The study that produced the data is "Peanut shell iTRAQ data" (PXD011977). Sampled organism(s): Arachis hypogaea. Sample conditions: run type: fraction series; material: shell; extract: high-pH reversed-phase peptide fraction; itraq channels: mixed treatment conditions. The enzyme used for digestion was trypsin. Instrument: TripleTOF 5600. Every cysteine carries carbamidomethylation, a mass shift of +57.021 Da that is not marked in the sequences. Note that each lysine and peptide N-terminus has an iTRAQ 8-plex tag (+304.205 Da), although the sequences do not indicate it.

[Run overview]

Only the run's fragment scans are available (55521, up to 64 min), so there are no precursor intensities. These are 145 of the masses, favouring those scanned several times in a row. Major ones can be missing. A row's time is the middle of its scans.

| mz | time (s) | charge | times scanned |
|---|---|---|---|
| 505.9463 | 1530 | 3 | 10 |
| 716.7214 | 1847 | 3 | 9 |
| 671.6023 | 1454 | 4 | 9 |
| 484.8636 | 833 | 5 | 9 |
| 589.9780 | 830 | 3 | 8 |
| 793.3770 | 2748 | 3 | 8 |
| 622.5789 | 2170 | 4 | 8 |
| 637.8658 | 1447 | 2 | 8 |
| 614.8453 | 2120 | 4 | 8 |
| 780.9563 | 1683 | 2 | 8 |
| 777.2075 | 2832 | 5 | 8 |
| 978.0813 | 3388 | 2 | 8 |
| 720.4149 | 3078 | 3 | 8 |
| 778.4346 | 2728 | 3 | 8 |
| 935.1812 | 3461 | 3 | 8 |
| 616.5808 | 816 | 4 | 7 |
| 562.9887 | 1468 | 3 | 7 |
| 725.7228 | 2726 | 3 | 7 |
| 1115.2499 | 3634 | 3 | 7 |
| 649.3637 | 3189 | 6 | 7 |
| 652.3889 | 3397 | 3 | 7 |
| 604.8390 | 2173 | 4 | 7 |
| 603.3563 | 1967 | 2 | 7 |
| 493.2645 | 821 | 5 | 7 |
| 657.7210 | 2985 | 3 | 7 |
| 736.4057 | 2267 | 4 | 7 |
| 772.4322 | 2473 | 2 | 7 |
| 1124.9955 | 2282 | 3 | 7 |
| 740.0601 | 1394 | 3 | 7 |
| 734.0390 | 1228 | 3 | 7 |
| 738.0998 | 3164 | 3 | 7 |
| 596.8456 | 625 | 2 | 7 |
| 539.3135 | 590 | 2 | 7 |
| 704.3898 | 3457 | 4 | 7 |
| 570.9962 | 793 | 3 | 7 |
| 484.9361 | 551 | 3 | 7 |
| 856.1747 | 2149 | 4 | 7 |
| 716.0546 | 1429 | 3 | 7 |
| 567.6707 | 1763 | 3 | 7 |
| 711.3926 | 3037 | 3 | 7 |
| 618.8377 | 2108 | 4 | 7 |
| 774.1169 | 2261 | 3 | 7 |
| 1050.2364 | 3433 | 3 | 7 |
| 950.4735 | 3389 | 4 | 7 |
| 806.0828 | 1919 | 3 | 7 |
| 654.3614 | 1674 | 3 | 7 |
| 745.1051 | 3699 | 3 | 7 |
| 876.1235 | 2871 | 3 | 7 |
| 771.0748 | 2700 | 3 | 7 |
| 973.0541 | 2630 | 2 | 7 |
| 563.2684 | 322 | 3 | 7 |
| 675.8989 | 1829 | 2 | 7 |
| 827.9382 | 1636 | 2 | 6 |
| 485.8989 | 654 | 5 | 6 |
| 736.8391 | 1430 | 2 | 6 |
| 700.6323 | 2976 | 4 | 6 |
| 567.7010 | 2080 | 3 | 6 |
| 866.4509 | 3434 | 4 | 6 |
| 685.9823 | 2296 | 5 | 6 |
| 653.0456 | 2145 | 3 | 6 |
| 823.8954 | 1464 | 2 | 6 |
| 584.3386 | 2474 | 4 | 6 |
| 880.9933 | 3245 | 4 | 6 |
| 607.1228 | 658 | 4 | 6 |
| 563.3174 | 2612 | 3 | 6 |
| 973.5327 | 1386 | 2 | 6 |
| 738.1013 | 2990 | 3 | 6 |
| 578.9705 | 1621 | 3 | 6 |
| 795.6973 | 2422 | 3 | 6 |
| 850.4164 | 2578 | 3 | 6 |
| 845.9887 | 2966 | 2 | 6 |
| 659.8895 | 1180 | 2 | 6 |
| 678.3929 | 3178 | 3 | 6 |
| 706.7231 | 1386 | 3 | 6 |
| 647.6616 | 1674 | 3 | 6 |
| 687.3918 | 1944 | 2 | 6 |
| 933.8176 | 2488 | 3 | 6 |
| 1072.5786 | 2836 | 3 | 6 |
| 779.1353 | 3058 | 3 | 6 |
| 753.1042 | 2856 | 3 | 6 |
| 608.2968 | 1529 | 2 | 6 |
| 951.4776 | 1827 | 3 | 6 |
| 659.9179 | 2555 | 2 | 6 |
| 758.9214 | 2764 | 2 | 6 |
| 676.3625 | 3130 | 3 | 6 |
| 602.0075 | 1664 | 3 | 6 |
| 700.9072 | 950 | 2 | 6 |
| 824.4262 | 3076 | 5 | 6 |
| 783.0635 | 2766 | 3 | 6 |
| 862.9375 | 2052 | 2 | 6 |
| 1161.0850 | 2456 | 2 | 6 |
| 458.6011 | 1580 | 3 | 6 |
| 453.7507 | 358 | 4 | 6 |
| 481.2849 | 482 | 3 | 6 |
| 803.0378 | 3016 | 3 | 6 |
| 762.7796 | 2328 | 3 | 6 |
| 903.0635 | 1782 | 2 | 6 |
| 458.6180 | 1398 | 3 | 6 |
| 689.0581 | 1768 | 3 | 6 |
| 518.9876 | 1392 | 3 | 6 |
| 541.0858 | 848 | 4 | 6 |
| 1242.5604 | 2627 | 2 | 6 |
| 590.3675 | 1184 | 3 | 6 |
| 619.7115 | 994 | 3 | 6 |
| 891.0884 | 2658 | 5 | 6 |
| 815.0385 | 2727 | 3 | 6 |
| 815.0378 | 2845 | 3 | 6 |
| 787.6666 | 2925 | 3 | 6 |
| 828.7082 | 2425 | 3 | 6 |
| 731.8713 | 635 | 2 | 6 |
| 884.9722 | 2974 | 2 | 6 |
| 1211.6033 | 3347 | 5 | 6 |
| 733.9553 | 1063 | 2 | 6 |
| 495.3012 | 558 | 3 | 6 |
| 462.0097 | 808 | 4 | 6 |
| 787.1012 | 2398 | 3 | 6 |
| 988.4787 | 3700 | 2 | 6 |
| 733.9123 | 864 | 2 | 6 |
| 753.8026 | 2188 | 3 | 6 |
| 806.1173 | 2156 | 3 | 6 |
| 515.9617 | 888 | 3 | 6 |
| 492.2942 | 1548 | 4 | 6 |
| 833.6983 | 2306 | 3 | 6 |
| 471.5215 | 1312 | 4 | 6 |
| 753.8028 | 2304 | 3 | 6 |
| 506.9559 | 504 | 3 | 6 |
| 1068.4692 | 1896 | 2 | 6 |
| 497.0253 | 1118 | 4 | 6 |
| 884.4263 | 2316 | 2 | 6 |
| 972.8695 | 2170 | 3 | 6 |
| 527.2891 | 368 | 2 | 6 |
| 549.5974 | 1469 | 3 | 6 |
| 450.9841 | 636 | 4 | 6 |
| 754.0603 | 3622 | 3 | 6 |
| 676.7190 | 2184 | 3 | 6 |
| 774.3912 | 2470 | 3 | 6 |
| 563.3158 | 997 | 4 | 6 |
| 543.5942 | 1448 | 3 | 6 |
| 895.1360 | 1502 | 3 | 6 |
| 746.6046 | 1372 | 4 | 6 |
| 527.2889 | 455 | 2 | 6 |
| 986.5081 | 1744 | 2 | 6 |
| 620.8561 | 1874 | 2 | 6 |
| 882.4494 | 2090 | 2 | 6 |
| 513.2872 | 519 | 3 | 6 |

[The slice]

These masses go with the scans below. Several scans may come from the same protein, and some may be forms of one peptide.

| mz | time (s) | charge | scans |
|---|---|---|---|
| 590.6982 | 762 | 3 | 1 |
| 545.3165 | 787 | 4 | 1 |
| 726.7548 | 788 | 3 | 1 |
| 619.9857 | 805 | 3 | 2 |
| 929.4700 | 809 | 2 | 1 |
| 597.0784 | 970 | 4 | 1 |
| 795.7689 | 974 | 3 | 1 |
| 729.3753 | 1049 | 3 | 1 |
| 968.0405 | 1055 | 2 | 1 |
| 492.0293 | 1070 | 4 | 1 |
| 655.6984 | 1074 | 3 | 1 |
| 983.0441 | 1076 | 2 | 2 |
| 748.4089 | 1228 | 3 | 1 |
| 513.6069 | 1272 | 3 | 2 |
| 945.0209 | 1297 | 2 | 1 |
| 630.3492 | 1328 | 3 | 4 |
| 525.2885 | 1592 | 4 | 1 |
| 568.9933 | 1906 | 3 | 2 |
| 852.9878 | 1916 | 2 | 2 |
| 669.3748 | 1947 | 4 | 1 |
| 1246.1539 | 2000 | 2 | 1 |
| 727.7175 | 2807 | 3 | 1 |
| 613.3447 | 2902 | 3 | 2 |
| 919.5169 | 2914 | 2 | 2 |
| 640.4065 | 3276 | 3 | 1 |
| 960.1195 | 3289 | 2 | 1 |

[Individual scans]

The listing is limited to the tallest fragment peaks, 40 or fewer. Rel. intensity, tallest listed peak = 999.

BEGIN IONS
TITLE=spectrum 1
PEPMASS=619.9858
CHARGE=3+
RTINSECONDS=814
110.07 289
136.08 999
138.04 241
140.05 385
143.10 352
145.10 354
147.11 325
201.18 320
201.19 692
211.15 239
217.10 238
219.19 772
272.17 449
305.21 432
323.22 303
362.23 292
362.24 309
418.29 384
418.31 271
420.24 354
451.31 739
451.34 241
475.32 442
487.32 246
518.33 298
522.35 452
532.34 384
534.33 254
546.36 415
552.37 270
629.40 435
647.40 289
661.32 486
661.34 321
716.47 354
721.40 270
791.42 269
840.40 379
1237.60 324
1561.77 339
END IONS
Interpretation: GLATYSDGQPYEPR
Assignment confidence: probable
Alternative assignments: nothing close
From: FAD-binding domain-containing protein (Ahy_A03g016771, A0A445E4A6)
Fragment matches: 136.08 (immonium Y), 272.17 (y2), 305.21 (cleaved tag), 362.23 (b1), 475.32 (b2), 546.36 (b3), 629.40 (b4-H2O), 647.40 (b4), 661.32 (y5)

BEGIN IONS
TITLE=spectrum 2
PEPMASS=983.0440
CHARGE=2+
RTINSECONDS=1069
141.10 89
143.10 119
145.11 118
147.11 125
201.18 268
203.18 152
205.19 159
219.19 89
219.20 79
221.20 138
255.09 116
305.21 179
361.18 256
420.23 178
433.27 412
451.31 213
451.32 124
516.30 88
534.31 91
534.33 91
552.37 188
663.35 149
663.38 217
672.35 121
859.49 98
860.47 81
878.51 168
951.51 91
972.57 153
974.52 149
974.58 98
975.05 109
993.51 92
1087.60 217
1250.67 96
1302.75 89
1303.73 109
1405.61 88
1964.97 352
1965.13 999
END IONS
Interpretation: QTEPVIDYYTK
Assignment confidence: secure
Alternative assignments: nothing close
From: adenylate kinase (Ahy_A01g002415, A0A445ER63)
Fragment matches: 433.27 (b1), 451.32 (y1), 516.30 (b2-H2O), 534.31 (b2), 552.37 (y2), 663.35 (b3), 859.49 (b5), 860.47 (y4-H2O), 878.51 (y4), 972.57 (b6), 974.52 (precursor-NH3^2), 993.51 (y5), 1087.60 (b7), 1250.67 (b8), 1302.75 (y8)

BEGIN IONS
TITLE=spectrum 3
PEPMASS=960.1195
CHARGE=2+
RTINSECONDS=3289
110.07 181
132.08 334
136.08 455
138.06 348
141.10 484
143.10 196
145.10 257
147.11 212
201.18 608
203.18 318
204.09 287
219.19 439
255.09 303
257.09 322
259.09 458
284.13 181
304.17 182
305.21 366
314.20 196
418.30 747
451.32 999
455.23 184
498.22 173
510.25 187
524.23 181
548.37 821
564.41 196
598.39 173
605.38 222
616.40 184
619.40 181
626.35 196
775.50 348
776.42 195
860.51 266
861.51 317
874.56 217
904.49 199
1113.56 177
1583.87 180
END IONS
Interpretation: ILLETLAAELPK
Assignment confidence: probable
Alternative assignments: nothing close
From: FAD-binding domain-containing protein (Ahy_A03g016771, A0A445E4A6)
Fragment matches: 305.21 (cleaved tag), 418.30 (b1), 451.32 (y1), 548.37 (y2), 874.56 (b5)

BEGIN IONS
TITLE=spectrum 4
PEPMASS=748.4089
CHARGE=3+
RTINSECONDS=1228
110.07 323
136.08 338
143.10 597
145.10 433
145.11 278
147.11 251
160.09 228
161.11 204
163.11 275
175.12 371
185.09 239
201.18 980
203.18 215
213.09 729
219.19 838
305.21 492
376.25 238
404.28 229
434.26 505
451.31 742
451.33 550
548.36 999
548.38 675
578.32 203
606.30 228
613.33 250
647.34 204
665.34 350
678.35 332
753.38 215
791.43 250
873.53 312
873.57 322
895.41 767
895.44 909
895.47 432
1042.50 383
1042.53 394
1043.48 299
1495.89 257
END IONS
Interpretation: EGSSTEFVTGAPDLPK
Assignment confidence: probable
Alternative assignments: nothing close
From: Seed maturation protein (Ahy_A03g014705, A0A445DYJ8)
Fragment matches: 305.21 (cleaved tag), 434.26 (b1), 451.31 (y1), 647.34 (b4-H2O), 665.34 (b4), 873.53 (y5), 895.44 (b6), 1042.50 (b7)

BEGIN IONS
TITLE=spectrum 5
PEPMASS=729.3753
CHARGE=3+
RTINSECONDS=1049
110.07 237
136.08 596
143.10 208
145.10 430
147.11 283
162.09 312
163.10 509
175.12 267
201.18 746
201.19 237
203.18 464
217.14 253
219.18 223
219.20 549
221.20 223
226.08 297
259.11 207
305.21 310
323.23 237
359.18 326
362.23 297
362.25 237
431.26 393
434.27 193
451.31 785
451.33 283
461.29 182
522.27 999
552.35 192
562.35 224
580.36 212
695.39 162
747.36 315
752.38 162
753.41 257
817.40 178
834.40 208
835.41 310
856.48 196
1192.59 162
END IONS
Interpretation: GCPQSPFNIEGN[Deamidated]EK
Assignment confidence: probable
Alternative assignments: GCPQSPFNIEGNEK selected as M+1 (outside chance)
From: Serine protease (Ahy_B05g079241, A0A444Z9A2)
Fragment matches, assuming the first: 362.23 (b1), 451.31 (y1), 522.27 (b2), 562.35 (y2-H2O), 580.36 (y2), 695.39 (y3), 817.40 (b5-NH3), 834.40 (b5), 1192.59 (b8)

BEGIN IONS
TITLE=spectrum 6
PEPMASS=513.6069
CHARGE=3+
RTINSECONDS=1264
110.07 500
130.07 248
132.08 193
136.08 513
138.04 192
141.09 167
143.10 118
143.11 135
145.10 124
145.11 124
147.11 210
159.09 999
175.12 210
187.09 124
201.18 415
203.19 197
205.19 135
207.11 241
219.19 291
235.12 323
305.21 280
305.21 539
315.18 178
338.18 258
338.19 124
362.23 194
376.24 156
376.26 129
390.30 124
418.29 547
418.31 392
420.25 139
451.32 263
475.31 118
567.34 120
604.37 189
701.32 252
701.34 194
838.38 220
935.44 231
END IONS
Interpretation: IWPHSFEYR
Assignment confidence: favoured
Alternative assignments: nothing close
From: glucose-6-phosphate 1-epimerase (Ahy_A04g020443, A0A445DHQ6), if the peptide is right
Fragment matches: 110.07 (immonium H), 136.08 (immonium Y), 159.09 (immonium W), 175.12 (y1), 305.21 (cleaved tag), 338.18 (y2), 390.30 (a1), 604.37 (b2), 701.32 (y5), 838.38 (y6), 935.44 (y7)

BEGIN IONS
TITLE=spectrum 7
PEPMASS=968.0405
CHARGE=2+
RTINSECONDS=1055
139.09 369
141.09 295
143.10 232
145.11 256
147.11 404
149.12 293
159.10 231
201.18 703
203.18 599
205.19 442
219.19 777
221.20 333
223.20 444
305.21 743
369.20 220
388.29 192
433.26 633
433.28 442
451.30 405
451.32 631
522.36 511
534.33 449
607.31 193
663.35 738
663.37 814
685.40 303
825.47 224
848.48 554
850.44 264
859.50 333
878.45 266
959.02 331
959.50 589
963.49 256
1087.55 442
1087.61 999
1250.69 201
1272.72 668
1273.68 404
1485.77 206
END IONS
Interpretation: QTEPVIDYYAK
Assignment confidence: secure
Alternative assignments: nothing close
From: a variant or close relative of adenylate kinase (Ahy_A01g002415, A0A445ER63)
Fragment matches: 451.32 (y1), 522.36 (y2), 534.33 (b2), 663.35 (b3), 848.48 (y4), 959.02 (precursor-H2O^2), 963.49 (y5), 1087.61 (b7), 1272.72 (y8), 1485.77 (y10-NH3)

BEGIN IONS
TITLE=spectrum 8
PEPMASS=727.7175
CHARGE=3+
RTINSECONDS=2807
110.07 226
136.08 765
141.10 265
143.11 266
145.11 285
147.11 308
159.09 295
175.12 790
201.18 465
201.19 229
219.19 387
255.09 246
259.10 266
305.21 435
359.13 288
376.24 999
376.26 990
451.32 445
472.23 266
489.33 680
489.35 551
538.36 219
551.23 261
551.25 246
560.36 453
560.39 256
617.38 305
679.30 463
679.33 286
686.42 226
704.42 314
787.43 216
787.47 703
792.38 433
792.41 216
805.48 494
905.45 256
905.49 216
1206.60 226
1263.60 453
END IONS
Interpretation: ALAGSTIGGEDLLQNMMR
Assignment confidence: secure
Alternative assignments: nothing close
From: Heat shock 70 kDa protein 8 (Ahy_B05g078622, A0A444Z7K8)
Fragment matches: 175.12 (y1), 305.21 (cleaved tag), 376.26 (b1), 489.33 (b2), 551.25 (y4), 560.36 (b3), 617.38 (b4), 679.30 (y5), 686.42 (b5-H2O), 704.42 (b5), 787.47 (b6-H2O), 792.38 (y6), 805.48 (b6), 1263.60 (y11)

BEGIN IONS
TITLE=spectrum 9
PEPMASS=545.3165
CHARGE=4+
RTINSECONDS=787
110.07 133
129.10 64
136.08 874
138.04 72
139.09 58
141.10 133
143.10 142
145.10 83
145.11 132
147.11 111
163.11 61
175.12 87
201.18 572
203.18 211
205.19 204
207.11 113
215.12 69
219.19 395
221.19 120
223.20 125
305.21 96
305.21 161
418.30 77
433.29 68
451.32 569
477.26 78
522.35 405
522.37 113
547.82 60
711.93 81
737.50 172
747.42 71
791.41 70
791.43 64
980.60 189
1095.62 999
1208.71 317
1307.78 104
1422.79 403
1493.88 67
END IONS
Interpretation: KAGDDLVDAYAK
Assignment confidence: secure
Alternative assignments: nothing close
From: Serine protease (Ahy_B05g079241, A0A444Z9A2)
Fragment matches: 136.08 (immonium Y), 305.21 (cleaved tag), 433.29 (b3^2), 451.32 (y1), 477.26 (y6-NH3^2), 522.35 (y2), 737.50 (b1), 747.42 (b9^2), 980.60 (b4), 1095.62 (b5), 1208.71 (b6), 1307.78 (b7), 1422.79 (b8)

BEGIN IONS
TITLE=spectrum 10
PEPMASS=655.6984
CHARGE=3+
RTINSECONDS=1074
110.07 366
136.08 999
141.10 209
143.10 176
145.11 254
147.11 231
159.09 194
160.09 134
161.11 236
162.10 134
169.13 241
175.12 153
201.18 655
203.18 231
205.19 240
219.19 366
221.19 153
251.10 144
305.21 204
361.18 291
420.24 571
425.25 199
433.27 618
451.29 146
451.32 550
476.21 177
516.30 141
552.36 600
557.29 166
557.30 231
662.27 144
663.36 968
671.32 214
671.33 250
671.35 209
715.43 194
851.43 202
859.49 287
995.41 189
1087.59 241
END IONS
Same neutral mass as scan 2, at another charge and at about the same time. Recurring here: scan 2's b1, b3, b5, b7, y1 and y2.
Interpretation: QTEPVIDYYTK
Assignment confidence: secure
Alternative assignments: nothing close
From: adenylate kinase (Ahy_A01g002415, A0A445ER63)
Fragment matches: 136.08 (immonium Y), 433.27 (b1), 451.32 (y1), 552.36 (y2), 663.36 (b3), 715.43 (y3), 859.49 (b5), 1087.59 (b7)

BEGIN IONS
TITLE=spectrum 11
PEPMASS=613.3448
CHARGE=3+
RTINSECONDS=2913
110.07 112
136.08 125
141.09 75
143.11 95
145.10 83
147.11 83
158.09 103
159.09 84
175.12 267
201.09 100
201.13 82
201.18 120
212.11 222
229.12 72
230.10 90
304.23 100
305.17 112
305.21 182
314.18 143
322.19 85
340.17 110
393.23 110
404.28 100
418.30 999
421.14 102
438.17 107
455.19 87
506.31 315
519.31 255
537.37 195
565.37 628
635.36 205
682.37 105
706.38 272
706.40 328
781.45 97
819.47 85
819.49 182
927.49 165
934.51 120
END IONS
Interpretation: LFPNQDLAELAFR
Assignment confidence: secure
Alternative assignments: nothing close
From: Serine aminopeptidase S33 domain-containing protein (Ahy_A05g022244, A0A445D078)
Fragment matches: 158.09 (y1-NH3), 175.12 (y1), 201.09 (internal AE), 212.11 (internal PN), 305.17 (y2-NH3), 305.21 (cleaved tag), 322.19 (y2), 393.23 (y3), 418.30 (b1), 455.19 (internal PNQD), 506.31 (y4), 537.37 (a2), 565.37 (b2), 635.36 (y5), 706.38 (y6), 819.47 (y7), 934.51 (y8)

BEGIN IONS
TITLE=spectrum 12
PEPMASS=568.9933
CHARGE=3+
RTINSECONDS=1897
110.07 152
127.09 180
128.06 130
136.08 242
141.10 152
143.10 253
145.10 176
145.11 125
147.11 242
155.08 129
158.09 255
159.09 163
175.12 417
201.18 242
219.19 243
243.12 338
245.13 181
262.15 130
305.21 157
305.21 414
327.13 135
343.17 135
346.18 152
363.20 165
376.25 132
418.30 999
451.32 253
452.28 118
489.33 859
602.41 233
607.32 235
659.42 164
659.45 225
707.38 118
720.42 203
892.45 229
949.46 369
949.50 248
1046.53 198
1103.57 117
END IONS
Interpretation: IALGPGGDLMLTSR
Assignment confidence: secure
Alternative assignments: nothing close
From: glucose-6-phosphate 1-epimerase (Ahy_A04g020443, A0A445DHQ6)
Fragment matches: 127.09 (internal GP-CO), 155.08 (internal GP), 158.09 (y1-NH3), 175.12 (y1), 245.13 (internal LM), 262.15 (y2), 305.21 (cleaved tag), 346.18 (y3-NH3), 363.20 (y3), 418.30 (b1), 489.33 (b2), 602.41 (b3), 607.32 (y5), 659.45 (b4), 720.42 (y6), 892.45 (y8), 949.46 (y9), 1046.53 (y10)

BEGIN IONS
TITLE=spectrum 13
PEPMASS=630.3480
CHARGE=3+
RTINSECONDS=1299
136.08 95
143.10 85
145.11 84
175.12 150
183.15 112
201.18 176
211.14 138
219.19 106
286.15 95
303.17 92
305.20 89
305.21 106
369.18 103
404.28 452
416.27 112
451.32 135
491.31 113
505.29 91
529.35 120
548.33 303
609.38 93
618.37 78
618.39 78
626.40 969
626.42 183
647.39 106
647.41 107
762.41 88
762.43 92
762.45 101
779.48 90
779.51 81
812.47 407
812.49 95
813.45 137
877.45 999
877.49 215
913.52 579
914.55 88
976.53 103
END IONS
Interpretation: VSGVDDVTGEPLIQR
Assignment confidence: secure
Alternative assignments: nothing close
From: adenylate kinase (Ahy_A01g002415, A0A445ER63)
Fragment matches: 175.12 (y1), 183.15 (internal PL-CO), 211.14 (internal PL), 286.15 (y2-NH3), 303.17 (y2), 305.21 (cleaved tag), 404.28 (b1), 416.27 (y3), 491.31 (b2), 529.35 (y4), 548.33 (b3), 609.38 (y5-NH3), 626.40 (y5), 647.41 (b4), 762.43 (b5), 812.47 (y7), 877.45 (b6), 913.52 (y8), 976.53 (b7)

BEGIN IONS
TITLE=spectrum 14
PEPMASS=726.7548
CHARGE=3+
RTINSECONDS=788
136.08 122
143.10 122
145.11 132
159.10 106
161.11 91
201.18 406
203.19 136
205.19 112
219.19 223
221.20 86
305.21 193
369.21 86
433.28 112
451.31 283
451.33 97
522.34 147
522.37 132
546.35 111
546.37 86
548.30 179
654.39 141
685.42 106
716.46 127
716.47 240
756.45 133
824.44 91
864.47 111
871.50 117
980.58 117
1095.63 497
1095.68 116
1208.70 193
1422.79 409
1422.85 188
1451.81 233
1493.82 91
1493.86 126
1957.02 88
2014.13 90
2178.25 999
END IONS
The same neutral mass as scan 9, in a different charge state and at about the same time. Shared peaks include scan 9's b4, b5, b6, b8 and y1.
Interpretation: KAGDDLVDAYAK
Assignment confidence: secure
Alternative assignments: nothing close
From: Serine protease (Ahy_B05g079241, A0A444Z9A2)
Fragment matches: 136.08 (immonium Y), 305.21 (cleaved tag), 451.31 (y1), 654.39 (b7^2), 685.42 (y3), 756.45 (y4), 864.47 (b11^2), 871.50 (y5), 980.58 (b4), 1095.63 (b5), 1208.70 (b6), 1422.79 (b8), 1493.86 (b9), 2178.25 (precursor)

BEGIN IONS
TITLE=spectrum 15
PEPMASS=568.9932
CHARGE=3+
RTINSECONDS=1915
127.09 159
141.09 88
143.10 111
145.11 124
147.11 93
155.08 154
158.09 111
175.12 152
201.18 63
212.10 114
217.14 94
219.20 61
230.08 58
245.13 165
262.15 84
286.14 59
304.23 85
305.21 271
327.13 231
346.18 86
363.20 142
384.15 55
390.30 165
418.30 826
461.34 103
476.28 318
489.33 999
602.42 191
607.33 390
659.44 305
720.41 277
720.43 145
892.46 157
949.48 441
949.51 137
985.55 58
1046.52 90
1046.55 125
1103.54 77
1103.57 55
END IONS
Same precursor as scan 12 and at about the same time. Shared peaks include that scan's y1, y2, y3, y5, y6, y8, y9 and y10.
Interpretation: IALGPGGDLMLTSR
Assignment confidence: secure
Alternative assignments: nothing close
From: glucose-6-phosphate 1-epimerase (Ahy_A04g020443, A0A445DHQ6)
Fragment matches: 127.09 (internal GP-CO), 155.08 (internal GP), 158.09 (y1-NH3), 175.12 (y1), 212.10 (internal GPG), 217.14 (internal LM-CO), 230.08 (internal GGD), 245.13 (internal LM), 262.15 (y2), 286.14 (internal GDL), 305.21 (cleaved tag), 327.13 (internal PGGD), 346.18 (y3-NH3), 363.20 (y3), 390.30 (a1), 418.30 (b1), 461.34 (a2), 476.28 (y4), 489.33 (b2), 602.42 (b3), 607.33 (y5), 659.44 (b4), 720.41 (y6), 892.46 (y8), 949.48 (y9), 985.55 (b8), 1046.52 (y10), 1103.54 (y11)

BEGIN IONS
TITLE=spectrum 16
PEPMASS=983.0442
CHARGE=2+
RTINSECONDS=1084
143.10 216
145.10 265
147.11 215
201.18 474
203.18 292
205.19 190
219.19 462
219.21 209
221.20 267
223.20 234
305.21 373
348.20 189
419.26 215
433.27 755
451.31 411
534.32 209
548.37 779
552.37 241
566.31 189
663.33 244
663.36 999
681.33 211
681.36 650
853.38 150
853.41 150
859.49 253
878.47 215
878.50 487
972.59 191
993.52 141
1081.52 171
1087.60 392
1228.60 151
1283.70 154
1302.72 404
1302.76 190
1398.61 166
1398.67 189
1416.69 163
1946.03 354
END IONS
The same precursor as scan 2 and at about the same time. Shared peaks include scan 2's b2, b3, b5, b7, y1, y2, y4 and y5.
Interpretation: QTEPVIDYYTK
Assignment confidence: secure
Alternative assignments: nothing close
From: adenylate kinase (Ahy_A01g002415, A0A445ER63)
Fragment matches: 433.27 (b1), 451.31 (y1), 534.32 (b2), 552.37 (y2), 663.36 (b3), 859.49 (b5), 878.50 (y4), 993.52 (y5), 1087.60 (b7), 1302.72 (y8)

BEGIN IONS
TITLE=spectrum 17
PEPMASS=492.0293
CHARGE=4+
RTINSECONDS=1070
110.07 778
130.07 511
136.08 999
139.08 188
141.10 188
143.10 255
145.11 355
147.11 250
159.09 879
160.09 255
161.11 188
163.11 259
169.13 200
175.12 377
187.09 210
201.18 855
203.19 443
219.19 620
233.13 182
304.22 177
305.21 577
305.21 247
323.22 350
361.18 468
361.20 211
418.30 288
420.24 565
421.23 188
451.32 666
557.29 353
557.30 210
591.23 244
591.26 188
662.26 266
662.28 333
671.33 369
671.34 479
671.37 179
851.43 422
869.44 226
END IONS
Interpretation: QTEPVIDYYTK
Assignment confidence: uncertain
Alternative assignments: nothing close
From: adenylate kinase (Ahy_A01g002415, A0A445ER63), if the peptide is right
Fragment matches: 136.08 (immonium Y), 305.21 (cleaved tag), 451.32 (y1)

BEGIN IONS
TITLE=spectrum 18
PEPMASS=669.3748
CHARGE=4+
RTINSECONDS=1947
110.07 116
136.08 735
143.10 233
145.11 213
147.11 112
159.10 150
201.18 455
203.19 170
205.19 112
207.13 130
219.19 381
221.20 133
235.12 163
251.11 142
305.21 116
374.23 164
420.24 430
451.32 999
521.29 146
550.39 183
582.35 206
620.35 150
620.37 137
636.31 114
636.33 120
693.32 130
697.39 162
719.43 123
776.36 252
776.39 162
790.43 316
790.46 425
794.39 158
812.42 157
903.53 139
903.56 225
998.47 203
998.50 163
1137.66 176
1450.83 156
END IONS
Interpretation: SEVVALPHLEAEVEESTVK
Assignment confidence: secure
Alternative assignments: nothing close
From: Transmembrane protein (Ahy_A09g042635, A0A445BGE7)
Fragment matches: 110.07 (immonium H), 305.21 (cleaved tag), 451.32 (y1), 521.29 (b2), 550.39 (y2), 620.35 (b3), 719.43 (b4), 790.43 (b12^2), 790.46 (b5), 903.53 (b6), 1137.66 (b8), 1450.83 (b11)

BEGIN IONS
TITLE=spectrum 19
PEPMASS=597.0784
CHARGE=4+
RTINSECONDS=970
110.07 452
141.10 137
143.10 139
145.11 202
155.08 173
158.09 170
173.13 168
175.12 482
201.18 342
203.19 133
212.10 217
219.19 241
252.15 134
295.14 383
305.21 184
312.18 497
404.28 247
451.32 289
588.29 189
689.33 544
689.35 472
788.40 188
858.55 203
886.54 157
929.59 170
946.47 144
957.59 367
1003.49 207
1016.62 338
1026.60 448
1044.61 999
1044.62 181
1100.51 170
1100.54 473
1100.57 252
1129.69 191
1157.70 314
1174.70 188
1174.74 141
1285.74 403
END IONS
Interpretation: GGRPTLASLQPGGTVTFEHR
Assignment confidence: secure
Alternative assignments: nothing close
From: Uncharacterized protein (Ahy_B08g094224, A0A444Y8H9)
Fragment matches: 110.07 (immonium H), 155.08 (internal PG), 158.09 (y1-NH3), 175.12 (y1), 212.10 (internal PGG), 305.21 (cleaved tag), 312.18 (y2), 588.29 (y4), 689.33 (y5), 788.40 (y6), 858.55 (a6), 886.54 (b6), 929.59 (a7), 946.47 (y8), 957.59 (b7), 1003.49 (y9), 1016.62 (a8), 1026.60 (b8-H2O), 1044.61 (b8), 1100.54 (y10), 1129.69 (a9), 1157.70 (b9), 1285.74 (b10)

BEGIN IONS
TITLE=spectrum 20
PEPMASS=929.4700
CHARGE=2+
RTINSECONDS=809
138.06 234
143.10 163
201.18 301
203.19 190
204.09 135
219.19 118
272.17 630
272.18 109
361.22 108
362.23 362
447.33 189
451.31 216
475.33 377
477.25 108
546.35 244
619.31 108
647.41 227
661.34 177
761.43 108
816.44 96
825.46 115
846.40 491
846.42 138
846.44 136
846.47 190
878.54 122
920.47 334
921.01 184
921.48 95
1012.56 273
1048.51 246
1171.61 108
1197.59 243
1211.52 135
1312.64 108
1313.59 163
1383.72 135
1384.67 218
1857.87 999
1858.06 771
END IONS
The same neutral mass as scan 1, in a different charge state and at about the same time. Recurring here: scan 1's b1, b3 and y2.
Interpretation: GLATYSDGQPYEPR
Assignment confidence: probable
Alternative assignments: nothing close
From: FAD-binding domain-containing protein (Ahy_A03g016771, A0A445E4A6)
Fragment matches: 272.17 (y2), 362.23 (b1), 447.33 (a2), 546.35 (b3), 647.41 (b4), 661.34 (y5), 846.42 (y7), 920.47 (precursor-H2O^2), 1197.59 (b9), 1211.52 (y10)

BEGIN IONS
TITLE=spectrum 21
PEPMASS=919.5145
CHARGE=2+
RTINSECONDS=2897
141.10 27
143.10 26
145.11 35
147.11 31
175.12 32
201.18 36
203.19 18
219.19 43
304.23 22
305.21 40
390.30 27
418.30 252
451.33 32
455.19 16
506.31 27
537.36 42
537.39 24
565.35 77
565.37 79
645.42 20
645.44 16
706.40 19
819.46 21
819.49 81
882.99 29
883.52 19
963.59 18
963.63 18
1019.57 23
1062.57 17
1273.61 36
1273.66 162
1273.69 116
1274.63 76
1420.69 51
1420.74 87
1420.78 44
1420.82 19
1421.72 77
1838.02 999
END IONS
The same neutral mass as scan 11, at another charge and at about the same time. Recurring here: that scan's b1, b2, y1, y4 and y7.
Interpretation: LFPNQDLAELAFR
Assignment confidence: secure
Alternative assignments: nothing close
From: Serine aminopeptidase S33 domain-containing protein (Ahy_A05g022244, A0A445D078)
Fragment matches: 175.12 (y1), 305.21 (cleaved tag), 390.30 (a1), 418.30 (b1), 455.19 (internal PNQD), 506.31 (y4), 537.36 (a2), 565.37 (b2), 706.40 (y6), 819.46 (y7), 1019.57 (b6), 1062.57 (y9), 1273.66 (y11), 1420.74 (y12), 1838.02 (precursor)

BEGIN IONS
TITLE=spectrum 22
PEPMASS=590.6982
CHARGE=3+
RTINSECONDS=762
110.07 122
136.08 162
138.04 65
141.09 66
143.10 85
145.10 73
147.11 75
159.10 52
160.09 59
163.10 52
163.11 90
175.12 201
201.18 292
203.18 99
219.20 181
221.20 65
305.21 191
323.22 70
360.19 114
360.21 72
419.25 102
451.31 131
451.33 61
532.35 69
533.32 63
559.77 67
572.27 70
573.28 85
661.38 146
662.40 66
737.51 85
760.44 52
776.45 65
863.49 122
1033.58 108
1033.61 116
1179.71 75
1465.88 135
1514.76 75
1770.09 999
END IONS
Interpretation: KGLGGSAVFVAR
Assignment confidence: probable
Alternative assignments: nothing close
From: Coatomer subunit alpha (Ahy_A08g040049, A0A445BY27)
Fragment matches: 175.12 (y1), 305.21 (cleaved tag), 662.40 (y6), 737.51 (b1), 863.49 (y9), 1033.58 (y11), 1179.71 (b7), 1770.09 (precursor)

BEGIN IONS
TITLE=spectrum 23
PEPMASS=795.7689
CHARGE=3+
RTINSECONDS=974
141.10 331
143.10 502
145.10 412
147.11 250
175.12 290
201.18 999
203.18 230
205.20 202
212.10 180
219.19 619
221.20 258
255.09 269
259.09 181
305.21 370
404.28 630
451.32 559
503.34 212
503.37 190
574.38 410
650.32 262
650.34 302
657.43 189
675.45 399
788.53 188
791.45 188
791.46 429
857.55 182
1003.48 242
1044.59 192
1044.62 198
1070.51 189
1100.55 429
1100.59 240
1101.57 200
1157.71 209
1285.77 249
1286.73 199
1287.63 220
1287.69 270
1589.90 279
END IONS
Same neutral mass as scan 19, in a different charge state and at about the same time. Shared peaks include scan 19's b8, b9, b10, y1, y9 and y10.
Interpretation: GGRPTLASLQPGGTVTFEHR
Assignment confidence: probable
Alternative assignments: VVATISSTQEGDTPNEK selected as M+1 (outside chance)
From: Uncharacterized protein (Ahy_B08g094224, A0A444Y8H9)
Fragment matches, assuming the first: 175.12 (y1), 212.10 (y3-H2O^2), 1003.48 (y9), 1044.62 (b8), 1100.55 (y10), 1157.71 (b9), 1285.77 (b10)

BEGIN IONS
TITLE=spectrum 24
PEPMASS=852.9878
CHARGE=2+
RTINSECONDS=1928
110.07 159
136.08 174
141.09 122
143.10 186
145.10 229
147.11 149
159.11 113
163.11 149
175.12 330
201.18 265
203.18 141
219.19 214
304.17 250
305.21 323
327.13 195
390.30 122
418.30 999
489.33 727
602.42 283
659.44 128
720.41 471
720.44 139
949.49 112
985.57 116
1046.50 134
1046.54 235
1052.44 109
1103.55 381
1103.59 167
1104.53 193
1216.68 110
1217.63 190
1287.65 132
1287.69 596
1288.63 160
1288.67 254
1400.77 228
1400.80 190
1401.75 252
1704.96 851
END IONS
Same neutral mass as scan 12, at another charge. Shared peaks include that scan's b1, b2, b3, b4, y1, y6 and y10.
Interpretation: IALGPGGDLMLTSR
Assignment confidence: secure
Alternative assignments: nothing close
From: glucose-6-phosphate 1-epimerase (Ahy_A04g020443, A0A445DHQ6)
Fragment matches: 175.12 (y1), 327.13 (internal PGGD), 390.30 (a1), 418.30 (b1), 489.33 (b2), 602.42 (b3), 659.44 (b4), 720.41 (y6), 949.49 (y9), 985.57 (b8), 1046.54 (y10), 1103.55 (y11), 1287.69 (y13)

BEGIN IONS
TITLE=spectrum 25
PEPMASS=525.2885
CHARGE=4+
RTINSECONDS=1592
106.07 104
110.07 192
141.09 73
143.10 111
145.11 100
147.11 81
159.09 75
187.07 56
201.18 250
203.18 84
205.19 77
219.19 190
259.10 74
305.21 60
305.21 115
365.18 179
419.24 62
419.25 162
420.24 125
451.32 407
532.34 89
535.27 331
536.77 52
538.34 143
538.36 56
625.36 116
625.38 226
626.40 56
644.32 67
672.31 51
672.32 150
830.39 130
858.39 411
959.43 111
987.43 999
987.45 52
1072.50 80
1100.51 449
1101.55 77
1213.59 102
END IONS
Interpretation: N[Deamidated]DHGEELLFLSSK
Assignment confidence: probable
Alternative assignments: nothing close
From: glucose-6-phosphate 1-epimerase (Ahy_A04g020443, A0A445DHQ6)
Fragment matches: 110.07 (immonium H), 187.07 (internal GE), 305.21 (cleaved tag), 365.18 (b4^2), 420.24 (b1), 451.32 (y1), 535.27 (b2), 625.38 (y3), 644.32 (a3), 672.32 (b3), 830.39 (a5), 858.39 (b5), 959.43 (a6), 987.43 (b6), 1100.51 (b7), 1213.59 (b8)

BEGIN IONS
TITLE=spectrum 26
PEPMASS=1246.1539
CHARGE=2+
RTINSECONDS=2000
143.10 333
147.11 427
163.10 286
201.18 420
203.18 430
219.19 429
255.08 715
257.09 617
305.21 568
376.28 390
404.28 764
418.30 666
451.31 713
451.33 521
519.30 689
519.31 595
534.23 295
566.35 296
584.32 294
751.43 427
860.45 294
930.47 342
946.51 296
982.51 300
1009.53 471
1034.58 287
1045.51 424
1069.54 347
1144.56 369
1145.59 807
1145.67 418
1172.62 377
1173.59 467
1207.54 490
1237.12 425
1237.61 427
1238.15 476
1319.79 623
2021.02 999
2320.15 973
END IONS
Interpretation: LGMGTNMYPSASLLGQDK
Assignment confidence: uncertain
Alternative assignments: LGMGTNMYPSSALLGQDK (outside chance)
Fragment matches, assuming the first: 305.21 (cleaved tag), 418.30 (b1), 451.31 (y1), 566.35 (y2), 751.43 (y4), 860.45 (b6-H2O), 1009.53 (b7)

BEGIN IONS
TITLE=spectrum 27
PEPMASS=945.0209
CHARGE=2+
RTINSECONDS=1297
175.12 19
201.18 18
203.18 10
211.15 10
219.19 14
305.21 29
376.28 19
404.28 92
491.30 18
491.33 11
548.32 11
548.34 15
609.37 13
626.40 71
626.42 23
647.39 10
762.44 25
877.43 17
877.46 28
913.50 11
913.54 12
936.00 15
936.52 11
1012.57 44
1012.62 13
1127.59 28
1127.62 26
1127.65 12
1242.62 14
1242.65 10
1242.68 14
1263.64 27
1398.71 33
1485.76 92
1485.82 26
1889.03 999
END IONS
Same neutral mass as scan 13, in a different charge state and at about the same time. The peaks in common include scan 13's b1, b2, b3, b5, b6, y1, y5 and y8.
Interpretation: VSGVDDVTGEPLIQR
Assignment confidence: secure
Alternative assignments: nothing close
From: adenylate kinase (Ahy_A01g002415, A0A445ER63)
Fragment matches: 175.12 (y1), 376.28 (a1), 404.28 (b1), 491.30 (b2), 548.34 (b3), 609.37 (y5-NH3), 626.40 (y5), 762.44 (b5), 877.46 (b6), 913.50 (y8), 936.00 (precursor-H2O^2), 936.52 (precursor-NH3^2), 1012.57 (y9), 1127.62 (y10), 1242.62 (y11), 1263.64 (b10), 1398.71 (y13), 1485.76 (y14), 1889.03 (precursor)

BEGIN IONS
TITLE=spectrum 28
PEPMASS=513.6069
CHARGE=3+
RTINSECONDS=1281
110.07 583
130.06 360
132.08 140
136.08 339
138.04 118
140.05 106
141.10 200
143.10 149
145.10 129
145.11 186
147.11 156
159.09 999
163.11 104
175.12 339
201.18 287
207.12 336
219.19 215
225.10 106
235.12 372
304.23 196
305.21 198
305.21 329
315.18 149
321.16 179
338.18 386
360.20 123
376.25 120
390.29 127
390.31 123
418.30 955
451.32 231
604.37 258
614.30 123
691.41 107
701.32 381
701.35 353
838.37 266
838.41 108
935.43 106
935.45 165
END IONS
Interpretation: IWPHSFEYR
Assignment confidence: secure
Alternative assignments: nothing close
From: glucose-6-phosphate 1-epimerase (Ahy_A04g020443, A0A445DHQ6)
Fragment matches: 110.07 (immonium H), 136.08 (immonium Y), 159.09 (immonium W), 175.12 (y1), 235.12 (internal PH), 305.21 (cleaved tag), 321.16 (y2-NH3), 338.18 (y2), 390.31 (a1), 418.30 (b1), 604.37 (b2), 614.30 (y4), 701.32 (y5), 838.37 (y6), 935.43 (y7)

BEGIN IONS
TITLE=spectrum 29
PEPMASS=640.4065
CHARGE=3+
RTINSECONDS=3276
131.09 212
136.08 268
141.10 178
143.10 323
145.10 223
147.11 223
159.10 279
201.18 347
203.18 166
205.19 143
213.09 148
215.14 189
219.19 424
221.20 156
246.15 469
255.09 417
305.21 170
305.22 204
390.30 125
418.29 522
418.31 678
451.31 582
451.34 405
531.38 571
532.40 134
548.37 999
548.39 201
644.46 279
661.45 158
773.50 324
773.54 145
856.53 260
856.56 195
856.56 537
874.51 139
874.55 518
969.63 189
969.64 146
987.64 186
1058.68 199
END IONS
Same neutral mass as scan 3, at another charge and at about the same time. Shared peaks include that scan's b5, y1 and y2.
Interpretation: ILLETLAAELPK
Assignment confidence: secure
Alternative assignments: nothing close
From: FAD-binding domain-containing protein (Ahy_A03g016771, A0A445E4A6)
Fragment matches: 390.30 (a1), 451.31 (y1), 531.38 (b2), 548.37 (y2), 644.46 (b3), 661.45 (y3), 773.50 (b4), 856.56 (b5-H2O), 874.55 (b5), 969.63 (b6-H2O), 987.64 (b6), 1058.68 (b7)

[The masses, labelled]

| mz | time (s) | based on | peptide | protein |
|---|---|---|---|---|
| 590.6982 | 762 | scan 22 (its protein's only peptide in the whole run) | KGLGGSAVFVAR | Coatomer subunit alpha (A0A445BY27) (rests on one peptide) |
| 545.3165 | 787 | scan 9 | KAGDDLVDAYAK | Serine protease (A0A444Z9A2) |
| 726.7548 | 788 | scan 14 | KAGDDLVDAYAK | Serine protease (A0A444Z9A2) |
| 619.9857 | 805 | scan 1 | GLATYSDGQPYEPR | FAD-binding domain-containing protein (A0A445E4A6) |
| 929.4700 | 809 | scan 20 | GLATYSDGQPYEPR | FAD-binding domain-containing protein (A0A445E4A6) |
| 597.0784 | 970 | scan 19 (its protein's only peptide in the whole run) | GGRPTLASLQPGGTVTFEHR | Uncharacterized protein (A0A444Y8H9) (rests on one peptide) |
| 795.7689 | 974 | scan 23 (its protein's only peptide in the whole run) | GGRPTLASLQPGGTVTFEHR | Uncharacterized protein (A0A444Y8H9) (rests on one peptide) |
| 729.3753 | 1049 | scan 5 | GCPQSPFNIEGN[Deamidated]EK | Serine protease (A0A444Z9A2) |
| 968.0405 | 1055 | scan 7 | QTEPVIDYYAK | a variant or close relative of adenylate kinase (A0A445ER63) |
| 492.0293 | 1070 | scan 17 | QTEPVIDYYTK (uncertain) | adenylate kinase (A0A445ER63), if the peptide is right |
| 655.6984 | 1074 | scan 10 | QTEPVIDYYTK | adenylate kinase (A0A445ER63) |
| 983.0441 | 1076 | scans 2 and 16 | QTEPVIDYYTK | adenylate kinase (A0A445ER63) |
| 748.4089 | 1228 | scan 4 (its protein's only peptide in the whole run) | EGSSTEFVTGAPDLPK | Seed maturation protein (A0A445DYJ8) (rests on one peptide) |
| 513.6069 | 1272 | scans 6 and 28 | IWPHSFEYR | glucose-6-phosphate 1-epimerase (A0A445DHQ6) |
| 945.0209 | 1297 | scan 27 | VSGVDDVTGEPLIQR | adenylate kinase (A0A445ER63) |
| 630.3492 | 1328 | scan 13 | VSGVDDVTGEPLIQR | adenylate kinase (A0A445ER63) |
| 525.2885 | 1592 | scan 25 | N[Deamidated]DHGEELLFLSSK | glucose-6-phosphate 1-epimerase (A0A445DHQ6) |
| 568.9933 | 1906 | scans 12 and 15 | IALGPGGDLMLTSR | glucose-6-phosphate 1-epimerase (A0A445DHQ6) |
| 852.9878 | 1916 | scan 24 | IALGPGGDLMLTSR | glucose-6-phosphate 1-epimerase (A0A445DHQ6) |
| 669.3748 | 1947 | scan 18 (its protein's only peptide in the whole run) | SEVVALPHLEAEVEESTVK | Transmembrane protein (A0A445BGE7) (rests on one peptide) |
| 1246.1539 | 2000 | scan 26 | LGMGTNMYPSASLLGQDK (only a guess) | - |
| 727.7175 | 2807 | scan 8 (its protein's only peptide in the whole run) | ALAGSTIGGEDLLQNMMR | Heat shock 70 kDa protein 8 (A0A444Z7K8) (rests on one peptide) |
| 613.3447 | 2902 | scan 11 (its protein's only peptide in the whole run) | LFPNQDLAELAFR | Serine aminopeptidase S33 domain-containing protein (A0A445D078) (rests on one peptide) |
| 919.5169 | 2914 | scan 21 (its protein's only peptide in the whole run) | LFPNQDLAELAFR | Serine aminopeptidase S33 domain-containing protein (A0A445D078) (rests on one peptide) |
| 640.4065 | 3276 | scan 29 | ILLETLAAELPK | FAD-binding domain-containing protein (A0A445E4A6) |
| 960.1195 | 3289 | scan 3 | ILLETLAAELPK | FAD-binding domain-containing protein (A0A445E4A6) |

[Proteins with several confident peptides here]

- Scans 1, 3, 20 and 29: 2 peptides of FAD-binding domain-containing protein (Ahy_A03g016771, A0A445E4A6). These scans cover residues 152-163 and 227-240 of its 446 residues.
- Scans 2, 7, 10, 13, 16 and 27: 3 peptides of adenylate kinase (Ahy_A01g002415, A0A445ER63) or of its close relatives. Scan 17 may belong here too.
- Scans 5, 9 and 14: 2 peptides of Serine protease (Ahy_B05g079241, A0A444Z9A2). These scans cover residues 302-313 and 470-483 of its 517 residues.
- Scans 12, 15, 24, 25 and 28: 3 peptides of glucose-6-phosphate 1-epimerase (Ahy_A04g020443, A0A445DHQ6). These scans cover residues 62-74, 143-151 and 154-167 of its 345 residues. Scan 6 may belong here too.